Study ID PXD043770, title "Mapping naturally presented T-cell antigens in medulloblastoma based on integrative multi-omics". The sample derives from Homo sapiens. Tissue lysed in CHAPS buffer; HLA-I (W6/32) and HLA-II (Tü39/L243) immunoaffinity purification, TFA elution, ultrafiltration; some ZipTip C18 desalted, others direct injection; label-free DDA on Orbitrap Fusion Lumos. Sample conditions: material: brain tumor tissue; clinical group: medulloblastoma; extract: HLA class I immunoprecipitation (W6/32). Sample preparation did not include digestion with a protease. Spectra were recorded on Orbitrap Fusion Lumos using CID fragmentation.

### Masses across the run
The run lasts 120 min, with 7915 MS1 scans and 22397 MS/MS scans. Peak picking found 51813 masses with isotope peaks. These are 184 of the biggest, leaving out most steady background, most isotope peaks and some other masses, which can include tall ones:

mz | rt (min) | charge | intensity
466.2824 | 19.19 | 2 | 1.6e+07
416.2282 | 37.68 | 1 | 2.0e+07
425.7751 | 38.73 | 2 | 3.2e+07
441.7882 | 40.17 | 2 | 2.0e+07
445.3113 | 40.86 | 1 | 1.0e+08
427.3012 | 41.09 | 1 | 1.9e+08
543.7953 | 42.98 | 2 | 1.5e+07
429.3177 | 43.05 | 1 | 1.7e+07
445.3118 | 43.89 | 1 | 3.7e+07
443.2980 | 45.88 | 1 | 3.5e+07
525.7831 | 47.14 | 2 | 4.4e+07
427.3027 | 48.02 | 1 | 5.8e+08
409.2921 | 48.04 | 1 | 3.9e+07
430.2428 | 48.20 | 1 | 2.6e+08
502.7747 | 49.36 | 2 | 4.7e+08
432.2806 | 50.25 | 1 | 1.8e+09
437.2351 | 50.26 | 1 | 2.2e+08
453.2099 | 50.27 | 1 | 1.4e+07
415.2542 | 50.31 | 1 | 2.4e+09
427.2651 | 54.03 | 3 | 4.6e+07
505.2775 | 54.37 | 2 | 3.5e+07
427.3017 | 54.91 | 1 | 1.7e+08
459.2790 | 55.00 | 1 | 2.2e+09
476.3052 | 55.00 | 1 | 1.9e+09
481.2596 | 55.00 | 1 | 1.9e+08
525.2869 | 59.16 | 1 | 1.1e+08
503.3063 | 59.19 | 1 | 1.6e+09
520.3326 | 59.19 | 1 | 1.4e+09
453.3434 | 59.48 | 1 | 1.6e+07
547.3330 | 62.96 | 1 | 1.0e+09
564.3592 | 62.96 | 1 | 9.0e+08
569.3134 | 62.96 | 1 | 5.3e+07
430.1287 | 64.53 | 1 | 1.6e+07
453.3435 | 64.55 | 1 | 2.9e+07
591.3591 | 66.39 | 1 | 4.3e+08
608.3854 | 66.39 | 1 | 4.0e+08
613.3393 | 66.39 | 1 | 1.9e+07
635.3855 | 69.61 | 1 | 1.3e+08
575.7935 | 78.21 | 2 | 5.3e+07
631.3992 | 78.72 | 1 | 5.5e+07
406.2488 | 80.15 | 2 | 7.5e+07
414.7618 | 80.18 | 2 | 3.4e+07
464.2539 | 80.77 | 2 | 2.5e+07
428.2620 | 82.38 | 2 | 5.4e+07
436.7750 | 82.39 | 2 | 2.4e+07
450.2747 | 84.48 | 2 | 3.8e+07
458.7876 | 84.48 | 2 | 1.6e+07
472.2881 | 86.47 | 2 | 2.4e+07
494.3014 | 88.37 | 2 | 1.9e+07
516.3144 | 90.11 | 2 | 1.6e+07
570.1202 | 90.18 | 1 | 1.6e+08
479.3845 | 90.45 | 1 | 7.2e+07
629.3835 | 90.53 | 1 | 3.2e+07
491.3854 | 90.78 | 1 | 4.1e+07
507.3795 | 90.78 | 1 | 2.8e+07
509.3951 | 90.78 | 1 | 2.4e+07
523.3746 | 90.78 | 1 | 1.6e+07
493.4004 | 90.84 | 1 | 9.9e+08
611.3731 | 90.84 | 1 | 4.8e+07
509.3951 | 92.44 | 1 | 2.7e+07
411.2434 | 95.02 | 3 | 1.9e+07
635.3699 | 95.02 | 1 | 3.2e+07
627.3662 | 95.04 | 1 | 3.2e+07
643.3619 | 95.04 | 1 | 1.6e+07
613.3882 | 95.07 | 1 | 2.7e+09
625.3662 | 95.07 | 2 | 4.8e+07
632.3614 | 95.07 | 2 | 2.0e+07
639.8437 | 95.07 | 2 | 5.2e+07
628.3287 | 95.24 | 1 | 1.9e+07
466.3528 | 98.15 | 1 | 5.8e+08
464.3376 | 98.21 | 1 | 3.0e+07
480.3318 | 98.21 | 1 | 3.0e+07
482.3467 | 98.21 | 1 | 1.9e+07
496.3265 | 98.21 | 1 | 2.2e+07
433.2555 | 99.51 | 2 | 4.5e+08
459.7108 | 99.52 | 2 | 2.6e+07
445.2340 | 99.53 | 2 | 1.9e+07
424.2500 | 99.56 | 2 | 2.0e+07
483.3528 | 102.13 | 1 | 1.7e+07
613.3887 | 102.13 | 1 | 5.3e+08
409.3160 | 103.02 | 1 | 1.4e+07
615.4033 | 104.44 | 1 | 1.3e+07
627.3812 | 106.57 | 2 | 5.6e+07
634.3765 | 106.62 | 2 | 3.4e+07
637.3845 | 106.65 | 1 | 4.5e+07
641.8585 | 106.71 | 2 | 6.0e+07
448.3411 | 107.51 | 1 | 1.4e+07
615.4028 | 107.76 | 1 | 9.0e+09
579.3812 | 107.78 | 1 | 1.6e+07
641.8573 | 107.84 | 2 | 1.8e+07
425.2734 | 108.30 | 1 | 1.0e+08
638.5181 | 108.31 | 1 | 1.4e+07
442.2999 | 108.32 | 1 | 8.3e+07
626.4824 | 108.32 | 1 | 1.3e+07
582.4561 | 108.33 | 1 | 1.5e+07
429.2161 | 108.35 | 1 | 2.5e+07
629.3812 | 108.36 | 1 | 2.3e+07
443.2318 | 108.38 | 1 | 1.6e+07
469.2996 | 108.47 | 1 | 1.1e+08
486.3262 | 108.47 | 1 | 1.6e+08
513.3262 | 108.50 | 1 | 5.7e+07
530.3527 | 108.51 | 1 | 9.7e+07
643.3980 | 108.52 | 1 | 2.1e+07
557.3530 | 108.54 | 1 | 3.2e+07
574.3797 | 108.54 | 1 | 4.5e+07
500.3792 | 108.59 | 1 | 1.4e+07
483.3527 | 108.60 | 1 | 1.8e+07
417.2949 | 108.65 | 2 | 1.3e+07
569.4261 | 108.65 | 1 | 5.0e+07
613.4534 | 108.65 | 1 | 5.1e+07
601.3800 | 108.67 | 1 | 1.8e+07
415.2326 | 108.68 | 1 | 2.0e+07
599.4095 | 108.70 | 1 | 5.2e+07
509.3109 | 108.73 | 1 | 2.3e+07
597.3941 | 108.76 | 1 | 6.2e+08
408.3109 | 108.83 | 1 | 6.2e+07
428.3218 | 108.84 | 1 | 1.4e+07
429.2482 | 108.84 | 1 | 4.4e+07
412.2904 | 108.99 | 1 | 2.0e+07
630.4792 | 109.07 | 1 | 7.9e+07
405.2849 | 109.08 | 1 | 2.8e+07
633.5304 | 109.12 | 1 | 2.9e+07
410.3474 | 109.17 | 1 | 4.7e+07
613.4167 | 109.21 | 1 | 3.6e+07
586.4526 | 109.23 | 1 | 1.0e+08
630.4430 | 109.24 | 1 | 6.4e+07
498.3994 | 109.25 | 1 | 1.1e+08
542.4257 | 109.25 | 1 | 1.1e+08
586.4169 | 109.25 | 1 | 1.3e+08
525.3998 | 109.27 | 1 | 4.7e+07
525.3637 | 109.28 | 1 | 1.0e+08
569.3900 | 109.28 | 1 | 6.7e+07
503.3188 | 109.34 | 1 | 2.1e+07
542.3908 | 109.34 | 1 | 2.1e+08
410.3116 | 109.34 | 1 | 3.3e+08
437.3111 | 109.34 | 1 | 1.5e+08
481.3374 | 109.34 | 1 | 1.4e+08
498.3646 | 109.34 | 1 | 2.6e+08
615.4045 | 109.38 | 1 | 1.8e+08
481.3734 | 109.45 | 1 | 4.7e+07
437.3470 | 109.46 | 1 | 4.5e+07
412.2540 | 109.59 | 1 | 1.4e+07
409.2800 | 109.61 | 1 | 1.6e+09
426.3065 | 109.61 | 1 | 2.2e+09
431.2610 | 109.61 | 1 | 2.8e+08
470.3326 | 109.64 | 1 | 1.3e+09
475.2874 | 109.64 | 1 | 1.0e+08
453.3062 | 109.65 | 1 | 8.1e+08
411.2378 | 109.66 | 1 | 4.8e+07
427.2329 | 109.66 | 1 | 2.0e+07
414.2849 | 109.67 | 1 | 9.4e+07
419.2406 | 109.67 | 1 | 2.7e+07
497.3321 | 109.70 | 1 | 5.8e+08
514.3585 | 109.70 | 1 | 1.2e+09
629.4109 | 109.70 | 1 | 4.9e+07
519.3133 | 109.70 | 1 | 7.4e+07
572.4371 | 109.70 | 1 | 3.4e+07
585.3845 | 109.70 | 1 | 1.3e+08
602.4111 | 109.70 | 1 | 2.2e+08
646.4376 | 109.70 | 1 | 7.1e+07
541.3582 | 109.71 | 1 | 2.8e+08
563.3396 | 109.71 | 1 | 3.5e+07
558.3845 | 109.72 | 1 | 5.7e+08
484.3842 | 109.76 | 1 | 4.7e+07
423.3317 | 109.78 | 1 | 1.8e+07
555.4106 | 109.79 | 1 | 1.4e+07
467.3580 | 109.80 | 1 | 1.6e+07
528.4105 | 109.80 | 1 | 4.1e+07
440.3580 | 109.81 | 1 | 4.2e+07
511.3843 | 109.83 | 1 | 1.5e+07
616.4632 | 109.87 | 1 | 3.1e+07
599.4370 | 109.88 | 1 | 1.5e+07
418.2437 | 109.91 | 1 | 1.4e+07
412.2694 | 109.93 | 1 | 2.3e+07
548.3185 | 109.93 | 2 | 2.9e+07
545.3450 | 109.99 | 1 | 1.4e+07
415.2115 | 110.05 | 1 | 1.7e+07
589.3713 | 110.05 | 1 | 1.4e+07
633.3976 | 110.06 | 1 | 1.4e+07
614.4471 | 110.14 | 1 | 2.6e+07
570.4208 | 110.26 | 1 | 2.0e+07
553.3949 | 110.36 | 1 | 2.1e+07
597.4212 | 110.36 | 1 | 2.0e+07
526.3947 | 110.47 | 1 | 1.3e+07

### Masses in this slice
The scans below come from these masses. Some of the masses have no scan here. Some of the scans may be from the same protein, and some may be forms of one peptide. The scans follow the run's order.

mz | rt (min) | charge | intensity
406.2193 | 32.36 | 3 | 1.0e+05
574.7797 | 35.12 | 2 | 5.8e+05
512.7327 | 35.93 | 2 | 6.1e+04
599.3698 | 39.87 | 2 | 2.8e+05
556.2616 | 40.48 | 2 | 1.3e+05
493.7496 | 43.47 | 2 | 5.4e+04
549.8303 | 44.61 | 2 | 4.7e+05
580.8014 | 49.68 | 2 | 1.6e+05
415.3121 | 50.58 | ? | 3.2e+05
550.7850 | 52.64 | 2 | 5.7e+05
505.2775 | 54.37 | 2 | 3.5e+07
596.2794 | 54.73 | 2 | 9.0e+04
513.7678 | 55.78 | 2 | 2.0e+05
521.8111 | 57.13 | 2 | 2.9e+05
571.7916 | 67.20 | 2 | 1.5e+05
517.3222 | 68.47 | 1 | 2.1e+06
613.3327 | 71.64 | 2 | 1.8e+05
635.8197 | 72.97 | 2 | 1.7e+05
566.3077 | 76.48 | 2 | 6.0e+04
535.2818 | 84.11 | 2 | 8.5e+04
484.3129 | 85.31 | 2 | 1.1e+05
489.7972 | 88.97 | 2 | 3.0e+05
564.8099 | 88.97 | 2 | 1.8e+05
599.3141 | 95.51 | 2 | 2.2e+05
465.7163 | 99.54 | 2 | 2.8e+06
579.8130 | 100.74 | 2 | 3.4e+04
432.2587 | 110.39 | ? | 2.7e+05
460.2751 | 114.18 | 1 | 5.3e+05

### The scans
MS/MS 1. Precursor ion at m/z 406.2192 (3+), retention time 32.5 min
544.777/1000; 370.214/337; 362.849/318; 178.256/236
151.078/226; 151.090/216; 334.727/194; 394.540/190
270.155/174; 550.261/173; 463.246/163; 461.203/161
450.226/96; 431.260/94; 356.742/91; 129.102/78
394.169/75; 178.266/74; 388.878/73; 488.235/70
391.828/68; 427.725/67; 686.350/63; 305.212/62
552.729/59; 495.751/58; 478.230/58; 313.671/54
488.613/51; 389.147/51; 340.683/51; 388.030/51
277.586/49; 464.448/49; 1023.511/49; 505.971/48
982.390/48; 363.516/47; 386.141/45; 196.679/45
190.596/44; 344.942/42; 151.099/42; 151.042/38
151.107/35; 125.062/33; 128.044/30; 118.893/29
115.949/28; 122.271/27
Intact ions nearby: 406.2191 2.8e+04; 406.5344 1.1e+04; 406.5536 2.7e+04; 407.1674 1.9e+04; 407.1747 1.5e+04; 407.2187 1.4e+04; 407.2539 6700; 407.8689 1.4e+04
Peak assignments: 270.16 (y4^2+), 313.67 (y5^2+), 370.21 (y6^2+), 427.73 (y7^2+), 461.20 (b4-17), 463.25 (y8^2+), 478.23 (b4), 544.78 (y9^2+)
Sequence: KYADLSHNRL, secure, 99%
From: Arginine--tRNA ligase, cytoplasmic (RARS1, P54136)

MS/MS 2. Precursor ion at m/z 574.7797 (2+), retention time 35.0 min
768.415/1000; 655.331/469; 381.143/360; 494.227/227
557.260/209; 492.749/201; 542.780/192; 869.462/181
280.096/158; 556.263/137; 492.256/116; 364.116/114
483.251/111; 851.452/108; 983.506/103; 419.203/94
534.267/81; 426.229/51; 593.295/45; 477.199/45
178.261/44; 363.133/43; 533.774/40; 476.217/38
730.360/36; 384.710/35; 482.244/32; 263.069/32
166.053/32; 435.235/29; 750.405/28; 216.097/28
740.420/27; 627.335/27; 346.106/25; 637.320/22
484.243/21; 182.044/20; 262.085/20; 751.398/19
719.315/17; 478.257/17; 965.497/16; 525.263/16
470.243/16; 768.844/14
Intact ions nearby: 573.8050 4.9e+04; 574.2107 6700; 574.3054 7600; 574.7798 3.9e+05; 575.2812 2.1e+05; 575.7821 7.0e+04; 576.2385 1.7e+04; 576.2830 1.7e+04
Peak assignments: 166.05 (y1), 216.10 (y2-64), 262.09 (y2-18), 263.07 (y2-17), 280.10 (y2), 363.13 (y3-18), 364.12 (y3-17), 381.14 (y3), 384.71 (b6^2+), 419.20 (b3), 426.23 (b7-18^2+), 435.24 (b7^2+), 476.22 (y4-18), 477.20 (y4-17), 483.25 (b8-18^2+), 492.26 (b8^2+), 494.23 (y4), 542.78 (prec-64^2+), 556.26 (b4), 593.30 (y5), 627.34 (a5), 637.32 (b5-18), 655.33 (b5), 730.36 (y6), 740.42 (a6), 750.41 (b6-18), 768.42 (b6), 851.45 (b7-18), 869.46 (b7), 965.50 (b8-18), 983.51 (b8)
Sequence: RFDHVITNM[+15.9949], secure, 99%
From: Complement C1q subcomponent subunit B (C1QB, P02746)

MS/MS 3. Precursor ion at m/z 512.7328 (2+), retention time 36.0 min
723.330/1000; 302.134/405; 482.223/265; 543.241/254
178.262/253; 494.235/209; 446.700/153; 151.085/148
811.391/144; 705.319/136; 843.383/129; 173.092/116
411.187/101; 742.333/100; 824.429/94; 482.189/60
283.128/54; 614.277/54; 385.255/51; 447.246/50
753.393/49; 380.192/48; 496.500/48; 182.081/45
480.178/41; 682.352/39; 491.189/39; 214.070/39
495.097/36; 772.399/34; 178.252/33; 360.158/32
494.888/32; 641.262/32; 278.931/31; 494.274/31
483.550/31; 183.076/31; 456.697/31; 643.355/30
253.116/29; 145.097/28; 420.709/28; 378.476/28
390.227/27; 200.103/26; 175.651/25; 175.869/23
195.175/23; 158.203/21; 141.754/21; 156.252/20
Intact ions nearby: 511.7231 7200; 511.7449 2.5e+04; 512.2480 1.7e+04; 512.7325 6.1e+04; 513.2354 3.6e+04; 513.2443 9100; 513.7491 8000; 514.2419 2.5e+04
Peak assignments: 145.10 (a2), 173.09 (b2), 182.08 (y1), 200.10 (int. AGA), 283.13 (y2), 302.13 (b3), 411.19 (y4), 482.22 (y5), 543.24 (b6), 614.28 (b7), 705.32 (y8-18), 723.33 (y8), 742.33 (b9), 843.38 (b10)
Sequence: TAEPGSAGATY, secure, 99%
From: Tapasin-related protein (TAPBPL, Q9BX59)

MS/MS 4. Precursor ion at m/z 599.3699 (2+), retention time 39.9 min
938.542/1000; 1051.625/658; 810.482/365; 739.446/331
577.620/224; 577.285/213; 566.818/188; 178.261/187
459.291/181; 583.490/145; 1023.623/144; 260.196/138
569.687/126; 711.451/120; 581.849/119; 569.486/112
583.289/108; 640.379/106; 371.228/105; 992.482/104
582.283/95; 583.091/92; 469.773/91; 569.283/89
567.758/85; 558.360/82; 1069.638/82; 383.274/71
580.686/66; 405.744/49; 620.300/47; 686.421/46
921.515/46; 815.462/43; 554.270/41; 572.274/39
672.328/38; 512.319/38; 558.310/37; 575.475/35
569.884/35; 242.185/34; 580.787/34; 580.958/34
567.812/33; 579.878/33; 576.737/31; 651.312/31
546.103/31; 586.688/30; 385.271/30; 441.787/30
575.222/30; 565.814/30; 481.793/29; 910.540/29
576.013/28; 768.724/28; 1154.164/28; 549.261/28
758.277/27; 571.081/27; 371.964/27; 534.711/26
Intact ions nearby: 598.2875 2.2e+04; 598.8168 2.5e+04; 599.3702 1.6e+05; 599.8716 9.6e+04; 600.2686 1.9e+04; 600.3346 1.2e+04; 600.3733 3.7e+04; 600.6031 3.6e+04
Peak assignments: 242.19 (y2-18), 260.20 (y2), 371.23 (y3-17), 383.27 (b3), 405.74 (b7^2+), 459.29 (y4), 469.77 (b8^2+), 512.32 (b4), 558.36 (y5), 640.38 (b5), 686.42 (y6), 711.45 (a6), 739.45 (b6), 810.48 (b7), 815.46 (y7), 910.54 (a8), 921.52 (b8-17), 938.54 (b8), 1023.62 (a9), 1051.63 (b9)
Sequence: LLREQVAQLK, secure, 99%
From: Transcription factor JunB (JUNB, P17275) (or a close relative)

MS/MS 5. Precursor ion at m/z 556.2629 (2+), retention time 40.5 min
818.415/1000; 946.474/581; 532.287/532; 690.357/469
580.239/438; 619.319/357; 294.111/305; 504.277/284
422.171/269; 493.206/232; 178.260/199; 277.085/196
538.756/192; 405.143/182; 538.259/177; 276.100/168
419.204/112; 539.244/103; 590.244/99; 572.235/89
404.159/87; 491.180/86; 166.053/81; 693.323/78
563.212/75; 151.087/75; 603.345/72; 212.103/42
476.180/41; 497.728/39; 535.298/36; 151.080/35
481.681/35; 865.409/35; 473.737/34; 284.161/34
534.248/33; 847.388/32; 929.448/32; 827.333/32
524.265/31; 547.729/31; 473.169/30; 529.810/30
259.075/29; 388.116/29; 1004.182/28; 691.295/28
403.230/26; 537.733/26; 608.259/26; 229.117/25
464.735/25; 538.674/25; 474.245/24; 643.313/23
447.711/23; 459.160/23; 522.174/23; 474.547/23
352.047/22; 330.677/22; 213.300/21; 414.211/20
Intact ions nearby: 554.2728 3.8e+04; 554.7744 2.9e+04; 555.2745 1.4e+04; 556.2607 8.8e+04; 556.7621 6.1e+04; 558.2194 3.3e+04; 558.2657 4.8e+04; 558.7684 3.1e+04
Peak assignments: 166.05 (y1), 229.12 (int. DL), 276.10 (y2-18), 277.09 (y2-17), 294.11 (y2), 404.16 (y3-18), 405.14 (y3-17), 419.20 (b3), 422.17 (y3), 464.74 (b8-18^2+), 473.74 (b8^2+), 476.18 (y4-17), 493.21 (y4), 524.27 (prec-64^2+), 532.29 (b4), 563.21 (y5-17), 580.24 (y5), 619.32 (b5), 690.36 (b6), 693.32 (y6), 818.42 (b7), 929.45 (b8-17), 946.47 (b8)
Sequence: RFDLSAQQM[+15.9949], secure, 99%
From: BBSome complex member BBS5 (BBS5, Q8N3I7)

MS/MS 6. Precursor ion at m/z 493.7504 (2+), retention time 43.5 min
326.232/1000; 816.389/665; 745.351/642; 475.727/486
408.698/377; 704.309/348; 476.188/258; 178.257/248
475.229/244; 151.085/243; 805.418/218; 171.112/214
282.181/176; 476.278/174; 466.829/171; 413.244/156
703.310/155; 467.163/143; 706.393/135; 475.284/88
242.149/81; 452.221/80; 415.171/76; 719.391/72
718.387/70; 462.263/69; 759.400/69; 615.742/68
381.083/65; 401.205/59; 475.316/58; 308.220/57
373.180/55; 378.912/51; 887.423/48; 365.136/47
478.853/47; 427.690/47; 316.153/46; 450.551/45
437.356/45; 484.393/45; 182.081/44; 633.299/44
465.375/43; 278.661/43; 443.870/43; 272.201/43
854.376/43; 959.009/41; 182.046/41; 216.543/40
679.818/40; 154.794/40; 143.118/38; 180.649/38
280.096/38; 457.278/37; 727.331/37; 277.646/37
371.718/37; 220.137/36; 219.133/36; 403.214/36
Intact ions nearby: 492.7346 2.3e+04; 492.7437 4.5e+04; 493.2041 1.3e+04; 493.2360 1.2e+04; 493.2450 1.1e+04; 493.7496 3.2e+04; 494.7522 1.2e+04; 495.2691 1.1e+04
Peak assignments: 143.12 (a2), 171.11 (b2), 182.08 (y1), 242.15 (b3), 373.18 (y6^2+), 403.21 (b8^2+), 408.70 (y7^2+), 718.39 (b7), 745.35 (y6), 805.42 (b8), 816.39 (y7), 887.42 (y8)
Sequence: VAAPEHISY, secure, 99%
From: Uroplakin-3b-like protein 1 (UPK3BL1, B0FP48)

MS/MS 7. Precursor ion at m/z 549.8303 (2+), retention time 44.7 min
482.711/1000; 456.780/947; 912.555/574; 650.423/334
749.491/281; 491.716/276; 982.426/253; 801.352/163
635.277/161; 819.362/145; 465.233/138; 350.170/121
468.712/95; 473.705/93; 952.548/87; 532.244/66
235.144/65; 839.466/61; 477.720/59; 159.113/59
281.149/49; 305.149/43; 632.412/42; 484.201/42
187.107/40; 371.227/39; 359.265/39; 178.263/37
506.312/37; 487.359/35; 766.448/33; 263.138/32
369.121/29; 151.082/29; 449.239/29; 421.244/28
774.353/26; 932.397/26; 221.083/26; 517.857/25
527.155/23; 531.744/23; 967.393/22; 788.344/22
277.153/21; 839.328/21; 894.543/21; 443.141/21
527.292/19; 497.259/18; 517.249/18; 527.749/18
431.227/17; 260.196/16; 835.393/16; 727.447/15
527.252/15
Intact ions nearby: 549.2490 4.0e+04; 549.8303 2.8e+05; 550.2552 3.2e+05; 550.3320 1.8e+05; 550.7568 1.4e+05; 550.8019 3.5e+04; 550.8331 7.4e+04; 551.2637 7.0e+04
Peak assignments: 159.11 (a2), 187.11 (b2), 235.14 (int. VY-28), 260.20 (y2), 263.14 (int. VY), 350.17 (b3), 359.27 (y3), 421.24 (a4), 431.23 (b4-18), 449.24 (b4), 456.78 (y7^2+), 487.36 (y4), 506.31 (y8^2+), 650.42 (y5), 749.49 (y6), 839.47 (b7), 912.56 (y7), 952.55 (b8)
Sequence: SVYVYKVLK, secure, 99%
From: Histone H2B type 1-D (H2BC5, P58876) (or a close relative)

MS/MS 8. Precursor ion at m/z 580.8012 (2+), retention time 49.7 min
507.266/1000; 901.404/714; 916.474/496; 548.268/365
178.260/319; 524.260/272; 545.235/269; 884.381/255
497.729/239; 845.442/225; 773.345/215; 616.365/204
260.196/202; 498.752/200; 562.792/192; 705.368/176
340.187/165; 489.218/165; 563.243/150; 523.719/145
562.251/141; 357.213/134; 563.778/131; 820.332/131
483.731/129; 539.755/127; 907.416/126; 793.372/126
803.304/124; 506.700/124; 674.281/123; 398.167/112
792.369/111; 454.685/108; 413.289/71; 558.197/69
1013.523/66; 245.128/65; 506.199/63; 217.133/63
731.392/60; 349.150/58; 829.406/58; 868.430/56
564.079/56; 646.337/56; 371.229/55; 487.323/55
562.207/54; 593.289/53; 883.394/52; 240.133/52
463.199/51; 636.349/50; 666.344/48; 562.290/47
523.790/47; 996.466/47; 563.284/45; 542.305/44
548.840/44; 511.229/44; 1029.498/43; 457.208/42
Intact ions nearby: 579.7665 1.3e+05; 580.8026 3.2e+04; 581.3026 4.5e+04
Peak assignments: 217.13 (a2), 245.13 (b2), 260.20 (y2), 371.23 (y3-17), 398.17 (int. PAND), 487.32 (y4), 498.75 (y9-17^2+), 507.27 (y9^2+), 545.24 (b5), 616.37 (y5), 674.28 (b6), 731.39 (y6), 773.35 (b7), 845.44 (y7), 883.39 (b8-18), 884.38 (b8-17), 901.40 (b8), 916.47 (y8), 1013.52 (y9), 1029.50 (b9)
Sequence: FPANDEVQKL, secure, 99%
From: Leucine-rich repeat serine/threonine-protein kinase 2 (LRRK2, Q5S007)

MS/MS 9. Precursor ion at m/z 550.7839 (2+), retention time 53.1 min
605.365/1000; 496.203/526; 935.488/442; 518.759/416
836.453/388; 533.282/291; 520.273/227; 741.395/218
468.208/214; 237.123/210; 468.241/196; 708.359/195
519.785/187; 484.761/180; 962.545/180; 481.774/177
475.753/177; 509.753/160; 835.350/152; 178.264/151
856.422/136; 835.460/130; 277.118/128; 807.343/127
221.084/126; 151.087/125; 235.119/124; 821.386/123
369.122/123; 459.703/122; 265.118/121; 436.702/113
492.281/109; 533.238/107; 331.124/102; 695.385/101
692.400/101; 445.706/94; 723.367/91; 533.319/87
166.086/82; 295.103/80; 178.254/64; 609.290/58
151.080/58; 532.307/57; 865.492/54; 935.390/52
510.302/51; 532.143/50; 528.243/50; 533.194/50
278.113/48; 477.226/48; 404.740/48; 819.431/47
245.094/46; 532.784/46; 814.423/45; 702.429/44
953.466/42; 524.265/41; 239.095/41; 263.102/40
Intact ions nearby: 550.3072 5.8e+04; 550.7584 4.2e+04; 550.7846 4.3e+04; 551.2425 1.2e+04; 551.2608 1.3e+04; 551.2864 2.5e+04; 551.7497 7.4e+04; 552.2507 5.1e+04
Peak assignments: 166.09 (y1), 237.12 (a2), 265.12 (b2), 277.12 (y2-18), 331.12 (int. SNE), 468.24 (b8^2+), 492.28 (b4), 496.20 (y4), 605.37 (b5), 609.29 (y5), 692.40 (b6), 708.36 (y6), 819.43 (y7-17), 836.45 (y7), 935.49 (b8)
Sequence: TYKVISNEF, secure, 99%
From: Ubiquitin-protein ligase E3A (UBE3A, Q05086)

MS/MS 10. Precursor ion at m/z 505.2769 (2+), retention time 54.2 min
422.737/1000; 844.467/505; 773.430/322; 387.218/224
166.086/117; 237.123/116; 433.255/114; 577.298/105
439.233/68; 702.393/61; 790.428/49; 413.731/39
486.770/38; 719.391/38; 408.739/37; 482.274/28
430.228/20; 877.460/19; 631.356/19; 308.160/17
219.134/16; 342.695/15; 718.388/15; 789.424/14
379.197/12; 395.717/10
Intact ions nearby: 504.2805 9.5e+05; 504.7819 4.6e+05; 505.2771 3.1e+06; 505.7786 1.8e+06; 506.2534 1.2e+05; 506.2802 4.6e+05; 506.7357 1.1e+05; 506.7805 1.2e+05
Peak assignments: 166.09 (y1), 237.12 (y2), 308.16 (y3), 342.70 (b6-18^2+), 379.20 (y4), 387.22 (b7^2+), 413.73 (b8-18^2+), 422.74 (b8^2+), 433.26 (b3), 577.30 (y6), 631.36 (b5), 702.39 (b6), 773.43 (b7), 844.47 (b8)
Sequence: RYIPTAAAF, secure, 99%
From: Protein transport protein Sec61 subunit alpha isoform 1 (SEC61A1, P61619) (or a close relative)

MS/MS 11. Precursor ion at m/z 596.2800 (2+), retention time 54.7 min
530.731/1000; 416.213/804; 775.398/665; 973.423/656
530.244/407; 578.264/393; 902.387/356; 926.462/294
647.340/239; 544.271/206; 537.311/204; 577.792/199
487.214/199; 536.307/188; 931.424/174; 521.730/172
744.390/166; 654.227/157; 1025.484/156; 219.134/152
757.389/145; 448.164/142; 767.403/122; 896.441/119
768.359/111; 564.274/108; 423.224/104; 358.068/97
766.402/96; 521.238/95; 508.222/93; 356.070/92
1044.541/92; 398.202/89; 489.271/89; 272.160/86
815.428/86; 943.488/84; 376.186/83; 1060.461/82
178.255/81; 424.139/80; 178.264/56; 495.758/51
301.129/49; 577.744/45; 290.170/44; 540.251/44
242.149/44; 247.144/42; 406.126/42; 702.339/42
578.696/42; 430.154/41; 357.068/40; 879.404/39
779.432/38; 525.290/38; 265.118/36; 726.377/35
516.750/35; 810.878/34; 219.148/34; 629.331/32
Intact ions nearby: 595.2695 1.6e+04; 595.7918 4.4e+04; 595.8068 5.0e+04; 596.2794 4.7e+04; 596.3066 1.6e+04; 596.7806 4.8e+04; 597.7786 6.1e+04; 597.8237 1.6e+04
Peak assignments: 219.13 (y2), 272.16 (y3-18), 290.17 (y3), 301.13 (b2), 430.15 (b3-18), 448.16 (b3), 487.21 (b8^2+), 521.73 (b9-18^2+), 530.73 (b9^2+), 629.33 (y6-18), 647.34 (y6), 726.38 (y7-18), 744.39 (y7), 902.39 (b7), 973.42 (b8), 1060.46 (b9)
Sequence: HYM[+15.9949]PPPYASL, secure, 99%
From: E3 ubiquitin-protein ligase Arkadia (RNF111, Q6ZNA4)
Probably co-isolated: FVELGTQPATQ, charge 2, m/z 595.81; its peaks: 247.14 (b2), 376.19 (b3), 416.21 (y4), 489.27 (b4), 544.27 (y5), 702.34 (y7), 775.40 (b7), 815.43 (y8), 943.49 (b9), 1044.54 (b10)

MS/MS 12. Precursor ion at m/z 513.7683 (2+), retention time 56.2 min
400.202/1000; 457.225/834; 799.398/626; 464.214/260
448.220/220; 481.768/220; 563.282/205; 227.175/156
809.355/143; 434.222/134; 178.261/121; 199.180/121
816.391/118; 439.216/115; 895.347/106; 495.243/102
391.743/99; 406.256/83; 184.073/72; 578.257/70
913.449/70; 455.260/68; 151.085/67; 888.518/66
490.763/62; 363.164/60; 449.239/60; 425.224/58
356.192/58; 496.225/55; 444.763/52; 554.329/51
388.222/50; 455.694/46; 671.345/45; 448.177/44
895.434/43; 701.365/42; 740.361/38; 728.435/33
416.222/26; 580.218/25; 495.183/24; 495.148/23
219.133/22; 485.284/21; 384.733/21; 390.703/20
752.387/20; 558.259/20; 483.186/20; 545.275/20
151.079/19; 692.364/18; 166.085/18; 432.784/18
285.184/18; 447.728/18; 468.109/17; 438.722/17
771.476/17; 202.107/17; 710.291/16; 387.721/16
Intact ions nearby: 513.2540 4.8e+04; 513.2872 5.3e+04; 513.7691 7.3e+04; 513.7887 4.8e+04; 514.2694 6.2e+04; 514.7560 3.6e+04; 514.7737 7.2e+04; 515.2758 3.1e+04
Peak assignments: 356.19 (y3), 425.22 (y8-64^2+), 439.22 (b8-18^2+), 448.22 (b8^2+), 455.26 (y4), 457.23 (y8^2+), 481.77 (prec-64^2+), 554.33 (y5), 558.26 (int. PDM[+15.9949]VV), 671.35 (b6), 701.37 (y6), 740.36 (b7-18), 816.39 (y7), 895.43 (b8), 913.45 (y8)
Sequence: LPDM[+15.9949]VVSHL, secure, 99%
From: Protein NDRG1 (NDRG1, Q92597)

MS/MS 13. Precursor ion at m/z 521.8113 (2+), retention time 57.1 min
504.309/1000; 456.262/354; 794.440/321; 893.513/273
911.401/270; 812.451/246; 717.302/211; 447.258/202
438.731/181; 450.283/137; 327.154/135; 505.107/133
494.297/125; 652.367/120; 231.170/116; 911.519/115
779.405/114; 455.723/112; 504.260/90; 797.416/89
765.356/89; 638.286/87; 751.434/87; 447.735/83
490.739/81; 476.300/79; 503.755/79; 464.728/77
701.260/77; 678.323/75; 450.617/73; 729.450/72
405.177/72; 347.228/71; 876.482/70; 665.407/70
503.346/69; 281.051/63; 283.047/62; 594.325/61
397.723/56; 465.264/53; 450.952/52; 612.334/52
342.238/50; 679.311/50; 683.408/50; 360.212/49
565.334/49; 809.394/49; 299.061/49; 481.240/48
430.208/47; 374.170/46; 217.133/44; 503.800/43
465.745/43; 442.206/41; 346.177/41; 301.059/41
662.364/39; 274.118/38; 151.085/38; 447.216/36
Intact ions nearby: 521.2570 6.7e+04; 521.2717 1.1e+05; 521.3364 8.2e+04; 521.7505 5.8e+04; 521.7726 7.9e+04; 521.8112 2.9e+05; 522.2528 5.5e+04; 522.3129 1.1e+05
Peak assignments: 231.17 (y2), 360.21 (y3), 397.72 (b7-18^2+), 447.26 (b8-18^2+), 456.26 (b8^2+), 683.41 (b6), 729.45 (y6), 794.44 (b7-18), 812.45 (b7), 893.51 (b8-18), 911.52 (b8)
Sequence: EAIKQIEVL, secure, 99%
From: Pleckstrin homology domain-containing family M member 2 (PLEKHM2, Q8IWE5)
Probably co-isolated: FPNAIEHTL, charge 2, m/z 521.27; its peaks: 430.21 (b4), 612.33 (y5), 797.42 (y7), 809.39 (b7)

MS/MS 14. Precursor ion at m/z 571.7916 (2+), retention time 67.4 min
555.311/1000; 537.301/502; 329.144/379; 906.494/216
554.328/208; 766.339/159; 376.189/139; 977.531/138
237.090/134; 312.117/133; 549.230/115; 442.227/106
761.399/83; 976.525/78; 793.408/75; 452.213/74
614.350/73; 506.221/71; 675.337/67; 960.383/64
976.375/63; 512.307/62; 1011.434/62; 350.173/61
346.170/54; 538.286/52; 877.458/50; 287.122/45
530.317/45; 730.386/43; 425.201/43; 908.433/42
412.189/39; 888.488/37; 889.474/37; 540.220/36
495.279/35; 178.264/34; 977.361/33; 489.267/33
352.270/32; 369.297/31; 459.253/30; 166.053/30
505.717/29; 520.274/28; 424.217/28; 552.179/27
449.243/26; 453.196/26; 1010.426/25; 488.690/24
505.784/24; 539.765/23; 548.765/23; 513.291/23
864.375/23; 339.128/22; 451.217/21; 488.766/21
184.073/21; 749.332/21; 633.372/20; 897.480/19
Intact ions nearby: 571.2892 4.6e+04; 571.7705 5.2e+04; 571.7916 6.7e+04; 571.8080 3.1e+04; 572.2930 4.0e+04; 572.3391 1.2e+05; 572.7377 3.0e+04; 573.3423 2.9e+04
Peak assignments: 166.05 (y1), 237.09 (y2), 350.17 (y3), 449.24 (y4), 451.22 (b4-17), 675.34 (y6), 793.41 (b7), 888.49 (b8-18), 906.49 (b8), 977.53 (b9)
Sequence: QPELPEVIAM[+15.9949], secure, 99%
From: Catenin delta-1 (CTNND1, O60716)
Probably co-isolated: AYM[+15.9949]PHTFFI, charge 2, m/z 571.77; its peaks: 761.40 (y6), 864.38 (b7), 908.43 (y7), 1011.43 (b8)

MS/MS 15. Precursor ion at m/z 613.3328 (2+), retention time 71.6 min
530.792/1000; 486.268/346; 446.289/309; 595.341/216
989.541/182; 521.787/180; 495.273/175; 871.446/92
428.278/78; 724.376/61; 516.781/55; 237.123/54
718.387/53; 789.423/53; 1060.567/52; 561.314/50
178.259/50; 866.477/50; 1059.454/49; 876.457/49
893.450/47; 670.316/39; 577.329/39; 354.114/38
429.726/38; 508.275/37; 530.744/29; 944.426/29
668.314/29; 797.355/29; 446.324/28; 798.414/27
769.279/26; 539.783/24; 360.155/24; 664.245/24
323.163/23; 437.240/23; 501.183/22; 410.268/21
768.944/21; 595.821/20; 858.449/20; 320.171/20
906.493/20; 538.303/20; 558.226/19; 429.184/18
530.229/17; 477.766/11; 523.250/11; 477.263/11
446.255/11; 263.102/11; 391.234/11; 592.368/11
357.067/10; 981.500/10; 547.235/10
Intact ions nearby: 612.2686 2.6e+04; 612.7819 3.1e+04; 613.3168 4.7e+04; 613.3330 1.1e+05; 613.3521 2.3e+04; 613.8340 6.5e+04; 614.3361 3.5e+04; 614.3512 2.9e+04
Peak assignments: 237.12 (y2), 320.17 (b2), 429.73 (b8-18^2+), 437.24 (y4), 486.27 (b9-18^2+), 495.27 (b9^2+), 508.28 (y5), 521.79 (b10-18^2+), 530.79 (b10^2+), 718.39 (b6), 789.42 (b7), 858.45 (b8-18), 876.46 (b8), 906.49 (y9), 989.54 (b9)
Sequence: RYPTSIASLAF, secure, 99%
From: Mitotic checkpoint protein BUB3 (BUB3, O43684)
Probably co-isolated: FPDPNVKYVF, charge 2, m/z 613.32; its peaks: 360.16 (b3), 670.32 (b6), 798.41 (b7), 866.48 (y7), 981.50 (y8)

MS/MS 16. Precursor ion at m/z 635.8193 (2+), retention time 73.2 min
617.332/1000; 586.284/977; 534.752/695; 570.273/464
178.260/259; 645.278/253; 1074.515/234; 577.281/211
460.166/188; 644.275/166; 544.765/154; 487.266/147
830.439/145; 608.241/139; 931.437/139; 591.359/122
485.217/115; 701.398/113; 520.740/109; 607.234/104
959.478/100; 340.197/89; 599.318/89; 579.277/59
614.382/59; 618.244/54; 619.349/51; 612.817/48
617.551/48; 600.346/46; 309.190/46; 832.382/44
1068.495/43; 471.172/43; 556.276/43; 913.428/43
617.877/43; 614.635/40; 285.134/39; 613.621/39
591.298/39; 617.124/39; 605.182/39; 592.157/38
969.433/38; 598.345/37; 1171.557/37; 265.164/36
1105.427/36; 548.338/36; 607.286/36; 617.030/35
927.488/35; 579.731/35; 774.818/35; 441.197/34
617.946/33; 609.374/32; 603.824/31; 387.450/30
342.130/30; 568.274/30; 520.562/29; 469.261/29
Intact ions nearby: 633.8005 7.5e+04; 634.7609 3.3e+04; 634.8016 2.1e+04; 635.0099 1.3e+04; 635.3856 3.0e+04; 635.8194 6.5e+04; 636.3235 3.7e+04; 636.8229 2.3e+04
Peak assignments: 285.13 (int. FH), 340.20 (y3), 342.13 (int. PDE), 441.20 (b4), 471.17 (int. PDEE), 487.27 (y4), 534.75 (b9^2+), 570.27 (b10^2+), 577.28 (y10-18^2+), 586.28 (y10^2+), 600.35 (y5), 701.40 (y6), 830.44 (y7), 913.43 (b8-18), 931.44 (b8), 959.48 (y8), 1068.50 (b9), 1074.52 (y9), 1171.56 (y10)
Sequence: VPDEETIFHAL, secure, 99%
From: Kelch-like protein 4 (KLHL4, Q9C0H6) (or a close relative)

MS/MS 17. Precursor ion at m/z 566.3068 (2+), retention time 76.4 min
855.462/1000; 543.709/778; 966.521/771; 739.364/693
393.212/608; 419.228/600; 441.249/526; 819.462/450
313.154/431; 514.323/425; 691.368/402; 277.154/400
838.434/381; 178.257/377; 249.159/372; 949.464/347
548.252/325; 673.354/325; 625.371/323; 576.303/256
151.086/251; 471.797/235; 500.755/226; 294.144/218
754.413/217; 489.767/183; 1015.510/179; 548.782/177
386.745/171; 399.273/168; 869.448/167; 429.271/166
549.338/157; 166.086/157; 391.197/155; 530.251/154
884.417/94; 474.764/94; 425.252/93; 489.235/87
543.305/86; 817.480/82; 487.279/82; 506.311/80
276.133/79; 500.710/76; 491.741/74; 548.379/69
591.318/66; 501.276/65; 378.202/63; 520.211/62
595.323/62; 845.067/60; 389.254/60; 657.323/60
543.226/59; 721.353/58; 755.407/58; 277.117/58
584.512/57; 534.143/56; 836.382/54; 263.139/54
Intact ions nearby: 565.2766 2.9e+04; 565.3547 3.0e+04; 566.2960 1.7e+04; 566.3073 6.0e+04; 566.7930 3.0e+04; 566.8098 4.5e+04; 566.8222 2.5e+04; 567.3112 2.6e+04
Peak assignments: 166.09 (y1), 249.16 (a2), 277.15 (b2), 313.15 (y2), 378.20 (b3), 389.25 (int. IKF), 419.23 (y7-18^2+), 441.25 (y3), 474.76 (b8-18^2+), 489.24 (b4-18), 500.76 (y8-18^2+), 625.37 (y5), 673.35 (b6-18), 691.37 (b6), 754.41 (y6), 819.46 (b7), 838.43 (y7-17), 855.46 (y7), 966.52 (b8)
Sequence: LYTEAIKFF, secure, 99%
From: Protein CLEC16A (CLEC16A, Q2KHT3)
Probably co-isolated: IYPTTYVQF, charge 2, m/z 566.29; its peaks: 294.14 (y2), 393.21 (y3), 576.30 (b5), 657.32 (y5), 739.36 (b6)

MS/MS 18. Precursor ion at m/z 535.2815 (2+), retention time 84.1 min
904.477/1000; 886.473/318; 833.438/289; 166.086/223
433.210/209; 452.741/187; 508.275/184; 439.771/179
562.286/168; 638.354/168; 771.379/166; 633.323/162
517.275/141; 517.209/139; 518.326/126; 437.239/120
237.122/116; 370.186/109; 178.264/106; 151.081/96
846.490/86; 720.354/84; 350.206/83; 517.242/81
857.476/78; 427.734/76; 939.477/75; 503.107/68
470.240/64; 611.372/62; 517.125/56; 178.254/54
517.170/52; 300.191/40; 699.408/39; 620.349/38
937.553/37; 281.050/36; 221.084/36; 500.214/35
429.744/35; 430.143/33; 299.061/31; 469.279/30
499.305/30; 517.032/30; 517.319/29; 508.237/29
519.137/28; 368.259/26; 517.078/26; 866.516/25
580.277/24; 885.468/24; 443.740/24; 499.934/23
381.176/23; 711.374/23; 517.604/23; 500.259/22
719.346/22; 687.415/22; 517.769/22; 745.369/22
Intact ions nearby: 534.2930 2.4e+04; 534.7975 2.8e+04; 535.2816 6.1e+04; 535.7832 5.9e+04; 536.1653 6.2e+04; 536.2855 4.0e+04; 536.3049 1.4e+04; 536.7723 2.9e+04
Against scan 15, this peptide measures about 156.10 Da lighter. Shared peaks include scan 15's y2, y4 and y5. Moved by the same mass: scan 15's b6 to 562.29 (b5 here), b7 to 633.32 (b6 here), b8 to 720.35 (b7 here), b9 to 833.44 (b8 here).
Peak assignments: 166.09 (y1), 237.12 (y2), 350.21 (y3), 437.24 (y4), 508.28 (y5), 562.29 (b5), 633.32 (b6), 720.35 (b7), 833.44 (b8), 886.47 (b9-18), 904.48 (b9)
Sequence: YPTSIASLAF, secure, 98%
From: Mitotic checkpoint protein BUB3 (BUB3, O43684)

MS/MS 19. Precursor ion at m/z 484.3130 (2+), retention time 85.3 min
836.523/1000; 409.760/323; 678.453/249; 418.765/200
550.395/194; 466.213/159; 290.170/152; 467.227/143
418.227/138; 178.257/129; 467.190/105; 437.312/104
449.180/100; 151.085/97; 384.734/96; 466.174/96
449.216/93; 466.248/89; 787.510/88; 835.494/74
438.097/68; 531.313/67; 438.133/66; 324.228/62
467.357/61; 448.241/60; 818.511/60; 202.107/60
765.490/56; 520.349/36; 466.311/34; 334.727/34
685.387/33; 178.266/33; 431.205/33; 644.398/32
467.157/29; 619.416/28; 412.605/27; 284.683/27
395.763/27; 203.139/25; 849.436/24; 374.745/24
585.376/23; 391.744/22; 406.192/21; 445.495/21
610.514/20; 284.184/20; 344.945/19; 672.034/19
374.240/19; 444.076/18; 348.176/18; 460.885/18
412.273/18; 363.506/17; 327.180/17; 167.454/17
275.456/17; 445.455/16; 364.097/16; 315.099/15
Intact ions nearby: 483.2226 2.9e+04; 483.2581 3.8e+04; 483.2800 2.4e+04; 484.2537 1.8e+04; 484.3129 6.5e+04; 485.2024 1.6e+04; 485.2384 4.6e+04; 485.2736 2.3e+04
Peak assignments: 203.14 (y2), 290.17 (y3), 324.23 (b3), 418.23 (y4), 437.31 (b4), 531.31 (y5), 550.40 (b5), 644.40 (y6), 678.45 (b6), 765.49 (b7), 818.51 (b8-18), 836.52 (b8)
Sequence: IPIILQSAL, secure, 99%
From: Protein transport protein Sec61 subunit alpha isoform 1 (SEC61A1, P61619) (or a close relative)
Probably co-isolated: IPVPIVSEL, charge 2, m/z 483.80; its peaks: 348.18 (y3), 520.35 (b5), 619.42 (b6), 835.49 (b8)

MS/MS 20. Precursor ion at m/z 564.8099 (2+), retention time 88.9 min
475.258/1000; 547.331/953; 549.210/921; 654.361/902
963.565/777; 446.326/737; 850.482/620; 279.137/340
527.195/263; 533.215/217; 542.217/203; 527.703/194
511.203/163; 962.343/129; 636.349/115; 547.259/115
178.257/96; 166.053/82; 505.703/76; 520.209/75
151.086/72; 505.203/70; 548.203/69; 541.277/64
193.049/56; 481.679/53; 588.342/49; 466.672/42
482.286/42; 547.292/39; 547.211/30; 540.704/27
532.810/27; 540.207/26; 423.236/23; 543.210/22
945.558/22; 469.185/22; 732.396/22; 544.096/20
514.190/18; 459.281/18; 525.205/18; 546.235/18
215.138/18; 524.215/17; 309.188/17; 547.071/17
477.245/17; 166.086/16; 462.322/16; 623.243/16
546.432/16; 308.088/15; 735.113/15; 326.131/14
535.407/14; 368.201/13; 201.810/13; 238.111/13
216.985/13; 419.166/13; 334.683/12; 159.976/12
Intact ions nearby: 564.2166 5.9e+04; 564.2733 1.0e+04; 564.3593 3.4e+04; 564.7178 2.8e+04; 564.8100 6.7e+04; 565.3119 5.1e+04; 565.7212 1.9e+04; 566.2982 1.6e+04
Peak assignments: 166.05 (y1), 215.14 (y2-64), 279.14 (y2), 475.26 (y4), 532.81 (prec-64^2+), 541.28 (b5), 588.34 (y5), 636.35 (b6-18), 654.36 (b6), 732.40 (y7), 850.48 (b8), 945.56 (b9-18), 963.57 (b9)
Sequence: IPWGSIPVLM[+15.9949], secure, 99%
From: Complement C1q subcomponent subunit B (C1QB, P02746)

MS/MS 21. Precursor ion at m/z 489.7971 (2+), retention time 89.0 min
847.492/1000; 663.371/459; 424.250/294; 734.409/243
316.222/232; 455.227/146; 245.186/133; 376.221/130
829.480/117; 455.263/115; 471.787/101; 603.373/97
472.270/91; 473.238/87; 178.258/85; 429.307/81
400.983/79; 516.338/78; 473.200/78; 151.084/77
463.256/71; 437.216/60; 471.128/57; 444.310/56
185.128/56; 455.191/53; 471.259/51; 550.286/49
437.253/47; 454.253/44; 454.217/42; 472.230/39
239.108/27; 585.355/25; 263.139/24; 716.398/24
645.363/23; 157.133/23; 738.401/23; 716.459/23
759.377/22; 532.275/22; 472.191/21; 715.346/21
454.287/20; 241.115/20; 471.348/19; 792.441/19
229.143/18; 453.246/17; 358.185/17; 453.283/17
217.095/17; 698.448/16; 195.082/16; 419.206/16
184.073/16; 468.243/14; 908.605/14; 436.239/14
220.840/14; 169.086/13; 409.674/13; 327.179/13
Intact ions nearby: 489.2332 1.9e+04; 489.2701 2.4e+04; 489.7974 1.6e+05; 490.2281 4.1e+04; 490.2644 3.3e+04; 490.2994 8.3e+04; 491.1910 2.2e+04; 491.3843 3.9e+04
Peak assignments: 157.13 (int. LA-28), 185.13 (int. LA), 245.19 (y2), 263.14 (b2), 316.22 (y3), 376.22 (b3), 429.31 (y4), 463.26 (b4), 516.34 (y5), 532.28 (b5-18), 550.29 (b5), 585.36 (y6-18), 603.37 (y6), 645.36 (b6-18), 663.37 (b6), 698.45 (y7-18), 716.40 (b7-18), 716.46 (y7), 734.41 (b7), 829.48 (b8-18), 847.49 (b8)
Sequence: VYISSLALL, secure, 99%
From: 26S proteasome non-ATPase regulatory subunit 14 (PSMD14, O00487)

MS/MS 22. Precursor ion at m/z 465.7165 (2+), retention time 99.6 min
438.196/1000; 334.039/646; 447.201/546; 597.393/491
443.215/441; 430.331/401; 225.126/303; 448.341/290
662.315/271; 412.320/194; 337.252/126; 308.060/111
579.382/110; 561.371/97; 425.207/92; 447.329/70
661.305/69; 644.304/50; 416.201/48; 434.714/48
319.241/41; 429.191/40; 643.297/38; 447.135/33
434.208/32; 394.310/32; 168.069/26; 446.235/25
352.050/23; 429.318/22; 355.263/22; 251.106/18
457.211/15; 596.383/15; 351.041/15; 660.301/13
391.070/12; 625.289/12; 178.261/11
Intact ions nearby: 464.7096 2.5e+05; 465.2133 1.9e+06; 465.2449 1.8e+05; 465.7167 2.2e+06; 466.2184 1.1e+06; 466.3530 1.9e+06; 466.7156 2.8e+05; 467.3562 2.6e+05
Peak assignments: no assignments
Sequence: no confident match

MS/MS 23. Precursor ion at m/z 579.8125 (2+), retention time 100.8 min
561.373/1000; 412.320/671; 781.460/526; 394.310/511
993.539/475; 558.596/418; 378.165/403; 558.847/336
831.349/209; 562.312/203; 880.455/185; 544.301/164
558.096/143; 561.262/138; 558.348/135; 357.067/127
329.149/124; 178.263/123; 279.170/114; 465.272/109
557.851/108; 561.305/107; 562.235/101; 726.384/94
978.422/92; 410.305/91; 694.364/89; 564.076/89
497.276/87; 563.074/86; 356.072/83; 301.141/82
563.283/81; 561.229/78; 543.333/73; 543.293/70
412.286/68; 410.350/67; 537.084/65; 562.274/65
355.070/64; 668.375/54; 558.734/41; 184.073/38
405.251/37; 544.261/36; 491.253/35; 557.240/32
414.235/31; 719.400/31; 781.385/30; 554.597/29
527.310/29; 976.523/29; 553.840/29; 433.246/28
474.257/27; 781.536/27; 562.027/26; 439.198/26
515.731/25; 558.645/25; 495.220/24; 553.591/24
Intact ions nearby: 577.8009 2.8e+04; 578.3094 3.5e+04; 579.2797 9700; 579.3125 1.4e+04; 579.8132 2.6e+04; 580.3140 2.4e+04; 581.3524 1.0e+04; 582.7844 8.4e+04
Peak assignments: 279.17 (y2), 405.25 (a4), 433.25 (b4), 465.27 (y4), 561.31 (y5-18), 562.31 (b5-18), 694.36 (b6), 726.38 (y6), 781.39 (b7), 880.46 (b8), 976.52 (b9-17), 993.54 (b9)
Sequence: VYGIFNSVLF, secure, 99%
From: Antizyme inhibitor 2 (AZIN2, Q96A70)

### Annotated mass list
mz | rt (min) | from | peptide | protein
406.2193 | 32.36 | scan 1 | KYADLSHNRL | RARS1
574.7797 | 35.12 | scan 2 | RFDHVITNM[+15.9949] | C1QB
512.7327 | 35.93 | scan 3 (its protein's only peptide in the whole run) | TAEPGSAGATY | TAPBPL (rests on one peptide)
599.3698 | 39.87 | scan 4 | LLREQVAQLK | JUNB (or a close relative)
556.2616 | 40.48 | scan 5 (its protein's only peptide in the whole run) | RFDLSAQQM[+15.9949] | BBS5 (rests on one peptide)
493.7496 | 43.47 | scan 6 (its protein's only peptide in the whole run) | VAAPEHISY | UPK3BL1 (rests on one peptide)
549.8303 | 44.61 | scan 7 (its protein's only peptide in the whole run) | SVYVYKVLK | H2BC5 (or a close relative) (rests on one peptide)
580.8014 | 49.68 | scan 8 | FPANDEVQKL | LRRK2
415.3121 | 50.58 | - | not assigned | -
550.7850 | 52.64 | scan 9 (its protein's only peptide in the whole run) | TYKVISNEF | UBE3A (rests on one peptide)
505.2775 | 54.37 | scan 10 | RYIPTAAAF | SEC61A1 (or a close relative)
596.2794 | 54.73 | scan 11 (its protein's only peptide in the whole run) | HYM[+15.9949]PPPYASL | RNF111 (rests on one peptide)
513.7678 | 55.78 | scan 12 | LPDM[+15.9949]VVSHL | NDRG1
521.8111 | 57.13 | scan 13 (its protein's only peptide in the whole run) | EAIKQIEVL | PLEKHM2 (rests on one peptide)
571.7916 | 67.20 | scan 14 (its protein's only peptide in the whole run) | QPELPEVIAM[+15.9949] | CTNND1 (rests on one peptide)
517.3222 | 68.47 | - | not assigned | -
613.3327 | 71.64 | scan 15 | RYPTSIASLAF | BUB3
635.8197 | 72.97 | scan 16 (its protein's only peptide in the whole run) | VPDEETIFHAL | KLHL4 (or a close relative) (rests on one peptide)
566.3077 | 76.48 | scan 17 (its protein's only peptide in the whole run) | LYTEAIKFF | CLEC16A (rests on one peptide)
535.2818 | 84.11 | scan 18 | YPTSIASLAF | BUB3
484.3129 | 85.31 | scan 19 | IPIILQSAL | SEC61A1 (or a close relative)
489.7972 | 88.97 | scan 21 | VYISSLALL | PSMD14
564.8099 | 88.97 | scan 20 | IPWGSIPVLM[+15.9949] | C1QB
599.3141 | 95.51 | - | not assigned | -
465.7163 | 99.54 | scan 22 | not assigned | -
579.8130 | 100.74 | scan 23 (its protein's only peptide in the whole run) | VYGIFNSVLF | AZIN2 (rests on one peptide)
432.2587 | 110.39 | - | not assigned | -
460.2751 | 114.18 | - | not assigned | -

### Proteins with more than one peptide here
- Scans 2 and 20: 2 peptides of Complement C1q subcomponent subunit B (C1QB, P02746). These scans cover residues 5-14 and 141-149 of its 253 residues.
- Scans 10 and 19: 2 peptides of Protein transport protein Sec61 subunit alpha isoform 1 (SEC61A1, P61619). These scans cover residues 289-297 and 415-423 of its 476 residues. Each could also come from a close relative.
- Scans 15 and 18: 2 peptides of Mitotic checkpoint protein BUB3 (BUB3, O43684). These scans cover residues 274-284 of its 328 residues.